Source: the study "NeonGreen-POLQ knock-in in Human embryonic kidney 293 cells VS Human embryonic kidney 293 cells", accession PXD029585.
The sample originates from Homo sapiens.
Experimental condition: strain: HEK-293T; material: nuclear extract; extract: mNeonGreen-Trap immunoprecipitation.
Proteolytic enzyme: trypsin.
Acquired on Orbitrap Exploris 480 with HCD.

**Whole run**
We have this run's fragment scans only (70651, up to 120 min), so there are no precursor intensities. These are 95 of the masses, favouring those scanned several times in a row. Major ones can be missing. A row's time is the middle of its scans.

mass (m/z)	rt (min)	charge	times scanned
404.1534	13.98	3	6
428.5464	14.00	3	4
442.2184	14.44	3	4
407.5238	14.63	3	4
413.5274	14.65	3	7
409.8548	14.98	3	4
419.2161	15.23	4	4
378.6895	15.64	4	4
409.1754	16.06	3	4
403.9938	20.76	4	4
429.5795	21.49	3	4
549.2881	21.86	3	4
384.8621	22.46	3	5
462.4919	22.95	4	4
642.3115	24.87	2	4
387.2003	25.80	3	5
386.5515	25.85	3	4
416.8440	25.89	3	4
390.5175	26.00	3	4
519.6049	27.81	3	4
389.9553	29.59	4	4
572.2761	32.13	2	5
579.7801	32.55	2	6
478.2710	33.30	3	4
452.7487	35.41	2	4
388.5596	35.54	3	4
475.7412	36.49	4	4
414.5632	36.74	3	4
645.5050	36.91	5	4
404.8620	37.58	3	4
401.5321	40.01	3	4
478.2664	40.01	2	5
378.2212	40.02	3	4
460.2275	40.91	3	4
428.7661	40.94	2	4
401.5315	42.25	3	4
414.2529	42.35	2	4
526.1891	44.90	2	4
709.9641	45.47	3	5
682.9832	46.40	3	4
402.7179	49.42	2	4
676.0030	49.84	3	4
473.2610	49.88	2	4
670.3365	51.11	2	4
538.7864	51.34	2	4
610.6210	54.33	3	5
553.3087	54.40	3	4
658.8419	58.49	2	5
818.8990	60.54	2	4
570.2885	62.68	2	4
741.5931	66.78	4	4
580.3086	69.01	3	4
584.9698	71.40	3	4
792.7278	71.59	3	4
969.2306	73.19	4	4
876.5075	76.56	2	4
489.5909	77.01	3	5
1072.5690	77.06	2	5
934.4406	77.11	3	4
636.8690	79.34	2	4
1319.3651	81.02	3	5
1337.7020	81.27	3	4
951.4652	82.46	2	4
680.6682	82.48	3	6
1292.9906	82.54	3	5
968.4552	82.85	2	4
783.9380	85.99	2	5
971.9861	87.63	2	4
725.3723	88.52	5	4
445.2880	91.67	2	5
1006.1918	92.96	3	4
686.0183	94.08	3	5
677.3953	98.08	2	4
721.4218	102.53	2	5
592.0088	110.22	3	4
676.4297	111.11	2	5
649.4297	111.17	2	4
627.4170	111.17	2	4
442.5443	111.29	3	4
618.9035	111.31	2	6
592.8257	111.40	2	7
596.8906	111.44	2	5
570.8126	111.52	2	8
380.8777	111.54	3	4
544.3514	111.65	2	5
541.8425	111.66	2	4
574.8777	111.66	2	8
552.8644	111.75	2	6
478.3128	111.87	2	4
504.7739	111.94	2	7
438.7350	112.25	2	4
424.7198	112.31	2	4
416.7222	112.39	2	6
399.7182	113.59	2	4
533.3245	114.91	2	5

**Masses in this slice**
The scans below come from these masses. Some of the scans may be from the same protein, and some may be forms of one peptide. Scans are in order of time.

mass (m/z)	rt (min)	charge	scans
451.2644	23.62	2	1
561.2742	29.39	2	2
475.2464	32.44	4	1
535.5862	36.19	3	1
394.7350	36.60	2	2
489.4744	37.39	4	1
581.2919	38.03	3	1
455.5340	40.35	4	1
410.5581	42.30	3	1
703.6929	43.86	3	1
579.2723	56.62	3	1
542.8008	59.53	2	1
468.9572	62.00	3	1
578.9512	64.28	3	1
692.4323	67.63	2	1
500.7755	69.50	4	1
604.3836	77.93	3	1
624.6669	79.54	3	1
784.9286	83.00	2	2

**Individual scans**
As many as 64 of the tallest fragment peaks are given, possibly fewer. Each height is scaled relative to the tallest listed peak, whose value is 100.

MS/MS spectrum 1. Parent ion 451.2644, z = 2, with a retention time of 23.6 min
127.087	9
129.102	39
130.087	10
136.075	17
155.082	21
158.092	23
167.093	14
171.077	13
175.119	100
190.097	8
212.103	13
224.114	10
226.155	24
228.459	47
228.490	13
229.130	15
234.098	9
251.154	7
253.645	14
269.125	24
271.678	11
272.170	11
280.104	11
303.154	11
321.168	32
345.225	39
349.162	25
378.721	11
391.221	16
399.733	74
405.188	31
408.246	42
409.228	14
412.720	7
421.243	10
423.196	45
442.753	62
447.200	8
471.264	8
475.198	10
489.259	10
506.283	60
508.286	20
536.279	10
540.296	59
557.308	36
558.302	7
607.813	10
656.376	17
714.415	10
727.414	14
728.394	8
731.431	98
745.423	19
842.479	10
Peak labels: none
Match: no confident match

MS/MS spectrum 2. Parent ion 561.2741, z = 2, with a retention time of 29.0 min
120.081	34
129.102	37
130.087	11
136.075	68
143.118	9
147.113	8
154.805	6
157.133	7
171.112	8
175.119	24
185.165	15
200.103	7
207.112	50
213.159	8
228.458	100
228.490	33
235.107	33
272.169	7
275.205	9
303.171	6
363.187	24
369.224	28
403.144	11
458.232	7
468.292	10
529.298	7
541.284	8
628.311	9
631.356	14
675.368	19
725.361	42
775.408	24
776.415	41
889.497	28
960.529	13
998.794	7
Peak labels:
  136.075 immonium Y
  175.119 y1
  200.103 b3
  272.169 y2
  369.224 y3
  468.292 y4
  631.356 y5
  775.408 y7
Match: AAGM(+15.99)GSYVPPR
Chance of being right: 99%
Other candidates: none found

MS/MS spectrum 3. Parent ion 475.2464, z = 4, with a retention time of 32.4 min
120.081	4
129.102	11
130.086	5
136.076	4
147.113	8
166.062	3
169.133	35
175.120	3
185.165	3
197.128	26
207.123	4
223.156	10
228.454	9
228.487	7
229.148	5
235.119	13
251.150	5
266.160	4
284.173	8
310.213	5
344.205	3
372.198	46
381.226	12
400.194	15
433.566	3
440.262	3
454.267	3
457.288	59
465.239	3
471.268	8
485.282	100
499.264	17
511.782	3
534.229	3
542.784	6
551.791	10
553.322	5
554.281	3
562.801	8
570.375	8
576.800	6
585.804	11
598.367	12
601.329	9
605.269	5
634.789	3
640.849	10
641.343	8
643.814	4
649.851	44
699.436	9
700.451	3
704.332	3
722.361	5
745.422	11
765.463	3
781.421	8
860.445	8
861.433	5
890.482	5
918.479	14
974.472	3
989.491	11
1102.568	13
Peak labels:
  129.102 y1-18
  130.086 y1-17
  147.113 y1
  400.194 b4
  471.268 a5
  499.264 b5
  542.784 y9^2
  643.814 y11^2
Match: RGGEVLDSSHDDIKLEK
Chance of being right: 90%
Other candidates: none found
Probably co-isolated: RTNIIPVIEDARHPHK (4+, m/z 474.77): y2 284.173, b3 372.198, y3 381.226, b4 485.282, b5 598.367, y6 745.422, y7 860.445, y8 989.491

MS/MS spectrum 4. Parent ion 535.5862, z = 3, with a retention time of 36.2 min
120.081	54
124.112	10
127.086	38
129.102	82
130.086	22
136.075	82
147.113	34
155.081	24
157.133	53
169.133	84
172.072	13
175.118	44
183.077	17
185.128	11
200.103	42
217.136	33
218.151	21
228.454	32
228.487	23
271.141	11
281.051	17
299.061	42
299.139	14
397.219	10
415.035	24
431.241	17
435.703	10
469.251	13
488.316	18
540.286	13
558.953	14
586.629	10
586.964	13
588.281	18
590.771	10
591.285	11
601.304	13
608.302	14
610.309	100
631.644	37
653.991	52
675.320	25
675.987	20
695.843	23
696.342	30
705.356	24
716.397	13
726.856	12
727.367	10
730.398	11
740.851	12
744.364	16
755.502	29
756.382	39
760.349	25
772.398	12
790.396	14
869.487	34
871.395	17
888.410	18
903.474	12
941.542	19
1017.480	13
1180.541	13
Peak labels:
  120.081 immonium F
  127.086 a2
  129.102 y1-18
  130.086 y1-17
  136.075 immonium Y
  147.113 y1
  155.081 b2
  218.151 y2
  271.141 internal NGV
  469.251 y4
  540.286 y5
  588.281 b6
  590.771 y10^2
  1017.480 y9
  1180.541 y10
Match: GPNGVYDFSQAHNAK
Chance of being right: 99%
Other candidates: none found

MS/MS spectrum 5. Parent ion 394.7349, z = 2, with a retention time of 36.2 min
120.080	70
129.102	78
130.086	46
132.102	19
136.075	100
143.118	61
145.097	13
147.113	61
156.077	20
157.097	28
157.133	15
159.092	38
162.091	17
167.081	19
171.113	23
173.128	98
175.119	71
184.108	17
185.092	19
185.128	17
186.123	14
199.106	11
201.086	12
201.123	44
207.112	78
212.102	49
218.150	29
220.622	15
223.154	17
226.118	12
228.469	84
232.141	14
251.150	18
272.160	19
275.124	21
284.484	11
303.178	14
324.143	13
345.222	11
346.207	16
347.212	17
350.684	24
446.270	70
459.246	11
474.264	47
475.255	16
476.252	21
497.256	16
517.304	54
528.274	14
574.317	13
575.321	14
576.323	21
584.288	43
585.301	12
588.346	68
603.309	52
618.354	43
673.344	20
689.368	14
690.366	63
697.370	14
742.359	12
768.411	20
Peak labels:
  143.118 a2
  171.113 b2
  175.119 y1
  232.141 y2
  272.160 b3
  345.222 y3
  446.270 y4
  517.304 y5
  618.354 y6
Match: GLTATLGR
Chance of being right: 99%
Other candidates: none found
Probably co-isolated: SFWHHLALSGHQR (4+, m/z 394.70): y2 303.178, y4 497.256, y5 584.288, y6 697.370, y7 768.411

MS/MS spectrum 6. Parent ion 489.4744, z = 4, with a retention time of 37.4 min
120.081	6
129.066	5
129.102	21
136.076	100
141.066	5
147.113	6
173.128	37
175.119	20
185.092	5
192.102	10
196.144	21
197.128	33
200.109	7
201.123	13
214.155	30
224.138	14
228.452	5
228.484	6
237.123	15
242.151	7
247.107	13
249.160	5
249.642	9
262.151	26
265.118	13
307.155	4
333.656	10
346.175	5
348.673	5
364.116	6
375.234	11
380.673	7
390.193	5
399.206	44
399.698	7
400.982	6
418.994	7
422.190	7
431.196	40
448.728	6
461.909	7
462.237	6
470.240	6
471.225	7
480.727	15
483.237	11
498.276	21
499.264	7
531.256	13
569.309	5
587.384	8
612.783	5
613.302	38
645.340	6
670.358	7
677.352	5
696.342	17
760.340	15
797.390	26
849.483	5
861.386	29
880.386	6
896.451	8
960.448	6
Peak labels: none
Match: none found

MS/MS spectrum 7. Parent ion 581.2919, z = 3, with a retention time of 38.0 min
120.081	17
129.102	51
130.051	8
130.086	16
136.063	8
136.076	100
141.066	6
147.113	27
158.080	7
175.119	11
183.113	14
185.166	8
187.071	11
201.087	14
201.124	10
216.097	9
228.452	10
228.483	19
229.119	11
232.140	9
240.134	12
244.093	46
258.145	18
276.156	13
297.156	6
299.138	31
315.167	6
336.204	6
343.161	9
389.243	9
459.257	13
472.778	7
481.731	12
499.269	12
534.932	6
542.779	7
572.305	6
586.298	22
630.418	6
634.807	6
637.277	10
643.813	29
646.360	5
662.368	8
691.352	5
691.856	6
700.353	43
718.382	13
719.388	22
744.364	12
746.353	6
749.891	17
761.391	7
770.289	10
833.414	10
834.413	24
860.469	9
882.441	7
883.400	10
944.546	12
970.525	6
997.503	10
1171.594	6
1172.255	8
Against scan 3, this peptide measures about 156.10 Da lighter. The peaks in common include that scan's y1, y9^2 and y11^2. Moved by the same mass: that scan's b4 to 244.093 (b3 here), b5 to 343.161 (b4 here).
Peak labels:
  129.102 y1-18
  130.086 y1-17
  147.113 y1
  216.097 a3
  244.093 b3
  258.145 y2-18
  276.156 y2
  315.167 a4
  343.161 b4
  389.243 y3
  499.269 y8^2
  542.779 y9^2
  586.298 y10^2
  630.418 y5
  634.807 y11-18^2
  643.813 y11^2
  691.352 y12-18^2
  691.856 y12-18^2+i
  700.353 y12^2
  749.891 y13^2
  834.413 y15-17^2
  860.469 y7
  1171.594 y10
Match: GGEVLDSSHDDIKLEK
Chance of being right: 99%
Other candidates: none found

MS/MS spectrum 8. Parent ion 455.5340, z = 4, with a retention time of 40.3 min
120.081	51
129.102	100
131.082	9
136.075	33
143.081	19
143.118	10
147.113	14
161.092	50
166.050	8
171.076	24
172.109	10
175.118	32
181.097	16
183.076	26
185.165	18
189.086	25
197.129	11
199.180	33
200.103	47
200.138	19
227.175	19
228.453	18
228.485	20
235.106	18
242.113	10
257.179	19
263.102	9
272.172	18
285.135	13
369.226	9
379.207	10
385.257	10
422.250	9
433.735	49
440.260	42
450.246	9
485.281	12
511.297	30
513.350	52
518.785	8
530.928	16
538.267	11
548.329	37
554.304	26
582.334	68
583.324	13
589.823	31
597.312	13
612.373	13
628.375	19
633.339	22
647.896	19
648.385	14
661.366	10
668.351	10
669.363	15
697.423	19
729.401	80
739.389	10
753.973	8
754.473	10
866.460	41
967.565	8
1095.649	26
Peak labels:
  129.102 y1-18
  147.113 y1
  172.109 a2
  183.076 b2-17
  200.103 b2
  200.138 y3-17^2
  257.179 y4^2
  513.350 y4
  548.329 y9^2
  612.373 y10^2
  628.375 y5
  647.896 y11^2
  697.423 y12^2
  753.973 y13^2
  754.473 y13^2+i
  1095.649 y9
Match: AQILVAKPELKDPIRK
Chance of being right: 99%
Other candidates: none found

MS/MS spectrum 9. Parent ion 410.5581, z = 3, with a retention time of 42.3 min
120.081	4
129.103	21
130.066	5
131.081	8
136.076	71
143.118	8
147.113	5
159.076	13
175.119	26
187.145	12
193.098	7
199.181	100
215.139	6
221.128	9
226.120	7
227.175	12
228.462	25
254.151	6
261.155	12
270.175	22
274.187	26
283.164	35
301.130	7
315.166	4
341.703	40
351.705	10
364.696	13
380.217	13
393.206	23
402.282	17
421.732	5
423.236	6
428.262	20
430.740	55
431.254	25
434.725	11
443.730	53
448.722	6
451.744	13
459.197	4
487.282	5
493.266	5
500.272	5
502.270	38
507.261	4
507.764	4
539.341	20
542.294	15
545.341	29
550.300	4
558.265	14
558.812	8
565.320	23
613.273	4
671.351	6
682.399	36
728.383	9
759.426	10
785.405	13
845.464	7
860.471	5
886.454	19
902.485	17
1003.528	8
Peak labels:
  129.103 y1-18
  131.081 y2^2
  147.113 y1
  261.155 y2
  315.166 b3
  542.294 y5-17
  558.265 b5
  671.351 b6
Match: KEGWGLQGLNK
Chance of being right: 90%
Other candidates: none found

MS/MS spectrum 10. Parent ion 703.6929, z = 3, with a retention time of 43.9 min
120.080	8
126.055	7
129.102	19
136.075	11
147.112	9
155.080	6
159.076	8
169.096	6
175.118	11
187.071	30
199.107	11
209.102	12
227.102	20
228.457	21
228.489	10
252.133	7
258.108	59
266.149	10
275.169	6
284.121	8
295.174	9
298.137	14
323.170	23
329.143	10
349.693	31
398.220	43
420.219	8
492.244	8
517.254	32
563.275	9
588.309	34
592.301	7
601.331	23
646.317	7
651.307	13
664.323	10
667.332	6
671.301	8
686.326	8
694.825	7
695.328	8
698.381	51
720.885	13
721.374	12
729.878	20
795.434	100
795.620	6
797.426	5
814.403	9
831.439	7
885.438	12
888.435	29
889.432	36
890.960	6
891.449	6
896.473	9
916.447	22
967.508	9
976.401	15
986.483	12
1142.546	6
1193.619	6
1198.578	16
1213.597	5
Peak labels:
  129.102 y1-18
  147.112 y1
  155.080 internal PG
  159.076 a2
  169.096 internal AP
  187.071 b2
  199.107 internal TP
  227.102 internal PE
  252.133 internal PGP
  258.108 b3
  266.149 internal PAP
  275.169 y3
  298.137 internal APE
  323.170 internal APGP
  329.143 b4
  349.693 y8^2
  398.220 y9^2
  420.219 internal PGPAP
  492.244 internal PPAPE
  588.309 y13-18^2
  601.331 y7
  651.307 b8
  698.381 y8
  720.885 y16-18^2
  721.374 y16-17^2
  729.878 y16^2
  795.434 y9
  890.960 y20^2
  896.473 y10
  916.447 b11
  967.508 y11
  1142.546 b13
  1193.619 y13
  1213.597 b14
Match: GEAAPGPAPPAPEATPPPASAAGK
Chance of being right: 99%
Other candidates: none found

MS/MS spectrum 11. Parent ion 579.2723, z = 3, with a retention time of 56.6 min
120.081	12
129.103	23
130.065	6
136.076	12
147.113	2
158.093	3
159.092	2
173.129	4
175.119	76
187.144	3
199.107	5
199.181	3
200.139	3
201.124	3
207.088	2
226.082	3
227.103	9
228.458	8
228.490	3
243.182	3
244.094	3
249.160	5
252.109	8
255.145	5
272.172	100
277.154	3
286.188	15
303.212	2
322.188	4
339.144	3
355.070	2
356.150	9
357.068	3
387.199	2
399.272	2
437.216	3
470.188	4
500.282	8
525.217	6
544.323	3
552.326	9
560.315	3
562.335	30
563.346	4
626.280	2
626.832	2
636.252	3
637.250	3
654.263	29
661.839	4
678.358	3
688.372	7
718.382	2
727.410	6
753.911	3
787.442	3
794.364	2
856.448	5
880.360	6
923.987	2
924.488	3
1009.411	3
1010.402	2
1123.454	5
Peak labels:
  158.093 y1-17
  159.092 immonium W
  175.119 y1
  199.107 internal EP-28
  226.082 internal EN-18
  227.103 internal EP
  244.094 internal EN
  252.109 b2
  255.145 y2-17
  272.172 y2
  339.144 b3
  387.199 y3
  470.188 internal PEEN
  500.282 y4
  525.217 b4
  636.252 b5-18
  654.263 b5
  727.410 y6
  856.448 y7
  880.360 b7
  1009.411 b8
  1123.454 b9
Match: HNSWEPEENILDPR
Chance of being right: 99%
Other candidates: none found

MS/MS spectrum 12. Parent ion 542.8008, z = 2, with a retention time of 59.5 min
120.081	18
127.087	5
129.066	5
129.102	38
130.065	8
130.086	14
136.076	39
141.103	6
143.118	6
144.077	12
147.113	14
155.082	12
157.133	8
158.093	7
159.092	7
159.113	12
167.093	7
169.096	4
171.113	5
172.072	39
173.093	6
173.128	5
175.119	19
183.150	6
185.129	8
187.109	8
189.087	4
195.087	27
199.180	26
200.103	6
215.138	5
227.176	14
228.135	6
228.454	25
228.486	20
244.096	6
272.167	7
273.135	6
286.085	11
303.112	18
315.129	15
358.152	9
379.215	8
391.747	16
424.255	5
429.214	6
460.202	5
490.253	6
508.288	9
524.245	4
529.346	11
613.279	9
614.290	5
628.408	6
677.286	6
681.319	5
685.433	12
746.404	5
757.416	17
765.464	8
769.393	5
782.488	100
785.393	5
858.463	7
Peak labels:
  144.077 a2
  158.093 y1-17
  172.072 b2
  175.119 y1
  286.085 b3-17
  303.112 b3
  391.747 y8^2
  424.255 internal PGVGL
  529.346 y5
  613.279 b7
  628.408 y6
  685.433 y7
  765.464 y8-17
  782.488 y8
Match: NGMPGVGLLAR
Chance of being right: 99%
Other candidates: none found

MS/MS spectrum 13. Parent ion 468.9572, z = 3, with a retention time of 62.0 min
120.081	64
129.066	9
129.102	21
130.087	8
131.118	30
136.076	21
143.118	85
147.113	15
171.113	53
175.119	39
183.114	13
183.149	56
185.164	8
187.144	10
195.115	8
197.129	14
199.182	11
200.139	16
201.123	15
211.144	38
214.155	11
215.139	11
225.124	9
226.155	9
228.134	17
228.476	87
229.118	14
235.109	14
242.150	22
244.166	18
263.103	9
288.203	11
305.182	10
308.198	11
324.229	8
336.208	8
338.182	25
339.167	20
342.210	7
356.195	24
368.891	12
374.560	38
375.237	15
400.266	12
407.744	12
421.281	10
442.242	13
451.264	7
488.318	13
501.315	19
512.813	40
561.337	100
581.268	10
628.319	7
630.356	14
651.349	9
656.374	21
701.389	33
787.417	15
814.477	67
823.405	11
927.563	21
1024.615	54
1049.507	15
Peak labels:
  143.118 a2
  171.113 b2
  175.119 y1
  308.198 internal LPP
  324.229 internal ILP
  374.560 y10^3
  400.266 y3
  407.744 y7^2
  421.281 internal ILPP
  501.315 y4
  512.813 y9^2
  561.337 y10^2
  630.356 y5
  701.389 y6
  814.477 y7
  927.563 y8
  1024.615 y9
Match: GILPPILAETPKR
Chance of being right: 99%
Other candidates: none found

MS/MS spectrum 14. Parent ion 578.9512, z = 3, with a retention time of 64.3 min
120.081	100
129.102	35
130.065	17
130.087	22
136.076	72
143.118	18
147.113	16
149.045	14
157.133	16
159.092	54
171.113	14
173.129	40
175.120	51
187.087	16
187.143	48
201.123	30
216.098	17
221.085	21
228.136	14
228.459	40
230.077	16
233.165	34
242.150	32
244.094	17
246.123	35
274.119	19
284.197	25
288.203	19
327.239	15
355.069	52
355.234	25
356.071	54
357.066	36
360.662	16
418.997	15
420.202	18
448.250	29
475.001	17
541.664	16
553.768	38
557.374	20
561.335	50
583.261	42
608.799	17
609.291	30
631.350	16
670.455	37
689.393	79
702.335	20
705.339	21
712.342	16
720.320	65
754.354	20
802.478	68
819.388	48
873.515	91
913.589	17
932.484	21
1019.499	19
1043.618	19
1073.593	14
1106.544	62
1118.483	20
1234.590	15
Peak labels:
  136.076 immonium Y
  159.092 immonium W
  175.120 y1
  228.136 b3
  360.662 y5^2
  420.202 y3
  553.768 y9^2
  583.261 y4
  608.799 y10-18^2
  609.291 y10-17^2
  702.335 y11-17^2
  720.320 y5
  754.354 y12^2
  819.388 y6
  932.484 y7
  1019.499 y8
  1106.544 y9
  1234.590 y10
Match: GGISWQSSIVHYMNR
Chance of being right: 99%
Other candidates: none found

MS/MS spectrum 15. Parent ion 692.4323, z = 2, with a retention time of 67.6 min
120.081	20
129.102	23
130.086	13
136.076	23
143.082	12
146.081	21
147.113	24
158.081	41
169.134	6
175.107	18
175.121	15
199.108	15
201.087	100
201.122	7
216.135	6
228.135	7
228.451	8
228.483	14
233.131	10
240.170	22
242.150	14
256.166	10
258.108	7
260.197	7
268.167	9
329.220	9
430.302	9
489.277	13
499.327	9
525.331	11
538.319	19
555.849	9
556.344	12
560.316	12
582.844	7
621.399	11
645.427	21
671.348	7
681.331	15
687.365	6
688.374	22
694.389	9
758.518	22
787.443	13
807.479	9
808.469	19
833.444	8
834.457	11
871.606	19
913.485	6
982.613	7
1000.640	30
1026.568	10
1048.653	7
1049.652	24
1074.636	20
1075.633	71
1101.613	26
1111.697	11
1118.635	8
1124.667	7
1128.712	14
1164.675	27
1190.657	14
Peak labels:
  129.102 y1-18
  130.086 y1-17
  143.082 b2
  147.113 y1
  256.166 b3
  260.197 y2
  329.220 internal LSK
  430.302 y4
  555.849 y10-18^2
  556.344 y10-17^2
  621.399 y11^2
  645.427 y6
  758.518 y7
  871.606 y8
  1000.640 y9
  1124.667 b11
  1128.712 y10
Match: AALQELLSKGLIK
Chance of being right: 99%
Other candidates: none found

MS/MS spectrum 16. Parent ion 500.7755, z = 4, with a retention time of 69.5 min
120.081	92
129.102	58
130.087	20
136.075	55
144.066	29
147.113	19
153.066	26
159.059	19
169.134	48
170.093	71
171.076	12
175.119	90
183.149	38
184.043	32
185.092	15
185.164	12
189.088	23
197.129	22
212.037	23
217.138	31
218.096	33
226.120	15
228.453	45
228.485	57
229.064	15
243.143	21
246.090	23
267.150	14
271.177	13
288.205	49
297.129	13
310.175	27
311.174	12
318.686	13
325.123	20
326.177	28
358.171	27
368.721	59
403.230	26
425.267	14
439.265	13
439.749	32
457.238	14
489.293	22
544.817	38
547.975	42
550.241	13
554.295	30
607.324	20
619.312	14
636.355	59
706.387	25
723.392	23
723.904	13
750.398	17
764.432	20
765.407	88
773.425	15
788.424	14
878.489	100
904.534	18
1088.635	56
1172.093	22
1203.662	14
Peak labels:
  120.081 immonium F
  129.102 y1-18
  130.087 y1-17
  147.113 y1
  218.096 a2
  229.064 b2-17
  246.090 b2
  310.175 y4-17^2
  311.174 internal PVN
  318.686 y4^2
  358.171 internal NKD
  439.265 internal PVNK
  439.749 y6^2
  457.238 internal VNKD
  489.293 y3
  544.817 y8^2
  547.975 y13^3
  554.295 internal PVNKD
  636.355 y4
  723.392 y11^2
  764.432 y12-17^2
  765.407 y5
  878.489 y6
  1088.635 y8
  1203.662 y9
Match: NMIPVNKDPILEFWRK
Chance of being right: 99%
Other candidates: none found

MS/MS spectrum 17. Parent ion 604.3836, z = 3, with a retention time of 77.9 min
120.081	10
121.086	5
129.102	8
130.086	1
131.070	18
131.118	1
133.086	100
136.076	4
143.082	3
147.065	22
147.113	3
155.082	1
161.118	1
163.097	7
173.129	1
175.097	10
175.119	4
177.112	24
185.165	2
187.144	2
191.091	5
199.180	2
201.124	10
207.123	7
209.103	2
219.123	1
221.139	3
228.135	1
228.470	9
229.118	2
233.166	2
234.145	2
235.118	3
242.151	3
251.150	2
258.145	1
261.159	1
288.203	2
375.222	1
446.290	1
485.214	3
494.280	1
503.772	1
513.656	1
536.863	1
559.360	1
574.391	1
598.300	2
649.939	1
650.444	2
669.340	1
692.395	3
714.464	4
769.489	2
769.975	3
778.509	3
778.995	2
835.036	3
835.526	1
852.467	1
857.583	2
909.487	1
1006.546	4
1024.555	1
Compared with scan 15, this peptide measures about 427.28 Da heavier. The peaks in common include scan 15's b2 and y1. Shifted by that mass, divided by the ion's charge: scan 15's y4 to 857.583 (y8 here), y11^2 to 835.036 (y15^2 here).
Peak labels:
  129.102 y1-18
  130.086 y1-17
  143.082 b2
  147.113 y1
  234.145 y2
  536.863 y10^2
  574.391 y5
  649.939 y12^2
  650.444 y12^2+i
  714.464 y13^2
  769.489 y14-18^2
  769.975 y14-17^2
  835.036 y15^2
  857.583 y8
Match: AALQELLSKGLIKLVSK
Chance of being right: 90%
Other candidates: none found

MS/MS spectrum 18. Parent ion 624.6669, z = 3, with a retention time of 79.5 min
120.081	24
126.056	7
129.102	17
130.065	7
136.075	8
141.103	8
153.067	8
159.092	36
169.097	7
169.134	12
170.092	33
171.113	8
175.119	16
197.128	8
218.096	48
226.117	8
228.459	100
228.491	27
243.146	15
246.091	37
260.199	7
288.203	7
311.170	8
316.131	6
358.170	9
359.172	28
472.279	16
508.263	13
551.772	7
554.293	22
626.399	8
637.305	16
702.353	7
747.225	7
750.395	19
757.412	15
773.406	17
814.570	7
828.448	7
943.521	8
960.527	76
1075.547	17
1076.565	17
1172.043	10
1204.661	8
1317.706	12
Against scan 16, the neutral mass is about 128.09 Da lighter. The peaks in common include scan 16's b2. Shifted by that mass: that scan's y4 to 508.263 (y3 here), y5 to 637.305 (y4 here), y6 to 750.395 (y5 here), y8 to 960.527 (y7 here), y9 to 1075.547 (y8 here).
Peak labels:
  120.081 immonium F
  159.092 immonium W
  169.134 internal PV-28
  175.119 y1
  197.128 internal PV
  218.096 a2
  243.146 internal NK
  246.091 b2
  311.170 internal PVN
  358.170 internal NKD
  359.172 b3
  508.263 y3
  554.293 internal PVNKD
  637.305 y4
  750.395 y5
  757.412 y12^2
  943.521 y7-17
  960.527 y7
  1075.547 y8
  1317.706 y10
Match: NMIPVNKDPILEFWR
Chance of being right: 99%
Other candidates: none found

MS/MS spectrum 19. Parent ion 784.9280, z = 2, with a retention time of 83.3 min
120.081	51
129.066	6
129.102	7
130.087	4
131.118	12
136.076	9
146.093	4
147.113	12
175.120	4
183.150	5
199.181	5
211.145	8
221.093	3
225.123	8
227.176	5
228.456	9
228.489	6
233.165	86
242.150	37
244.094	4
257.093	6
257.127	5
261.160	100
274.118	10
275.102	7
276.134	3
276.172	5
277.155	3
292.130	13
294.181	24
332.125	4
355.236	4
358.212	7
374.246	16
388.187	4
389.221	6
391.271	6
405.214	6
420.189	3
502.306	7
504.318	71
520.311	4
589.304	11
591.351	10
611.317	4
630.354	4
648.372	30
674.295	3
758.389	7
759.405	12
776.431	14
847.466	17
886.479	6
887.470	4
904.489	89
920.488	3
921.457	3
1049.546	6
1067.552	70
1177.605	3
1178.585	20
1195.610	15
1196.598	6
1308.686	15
Peak labels: none
Match: unidentified

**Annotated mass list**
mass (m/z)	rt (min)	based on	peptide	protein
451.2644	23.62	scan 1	not assigned	-
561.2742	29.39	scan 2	AAGM(+15.99)GSYVPPR	ZNF593
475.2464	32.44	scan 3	RGGEVLDSSHDDIKLEK	CLPX
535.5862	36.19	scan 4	GPNGVYDFSQAHNAK	MAGED1
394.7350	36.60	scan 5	GLTATLGR	SLC25A21
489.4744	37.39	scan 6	not assigned	-
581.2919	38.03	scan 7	GGEVLDSSHDDIKLEK	CLPX
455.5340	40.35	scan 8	AQILVAKPELKDPIRK	CBX2
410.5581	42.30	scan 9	KEGWGLQGLNK	SLC25A21
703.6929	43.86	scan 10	GEAAPGPAPPAPEATPPPASAAGK	SLX9
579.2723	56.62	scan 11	HNSWEPEENILDPR	CBX2
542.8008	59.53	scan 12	NGMPGVGLLAR	CBX2
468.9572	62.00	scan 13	GILPPILAETPKR	SLC25A21
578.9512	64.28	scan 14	GGISWQSSIVHYMNR	CBX2
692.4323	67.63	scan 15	AALQELLSKGLIK	RPS25
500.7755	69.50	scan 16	NMIPVNKDPILEFWRK	SLC25A21
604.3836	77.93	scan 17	AALQELLSKGLIKLVSK	RPS25
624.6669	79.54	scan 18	NMIPVNKDPILEFWR	SLC25A21
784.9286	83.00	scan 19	not assigned	-

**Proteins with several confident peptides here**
- Scans 3 and 7: 2 peptides of ATP-dependent clpX-like chaperone, mitochondrial (CLPX, O76031). These scans cover residues 270-286 of its 633 residues.
- Scans 5, 9, 13, 16 and 18: 5 peptides of Mitochondrial 2-oxodicarboxylate carrier (SLC25A21, Q9BQT8). These scans cover residues 75-87, 160-178 and 195-210 of its 299 residues.
- Scans 8, 11, 12 and 14: 4 peptides of Chromobox protein homolog 2 (CBX2, Q14781). These scans cover residues 40-53, 147-162, 248-262 and 363-373 of its 532 residues.
- Scans 15 and 17: 2 peptides of Small ribosomal subunit protein eS25 (RPS25, P62851). These scans cover residues 86-102 of its 125 residues.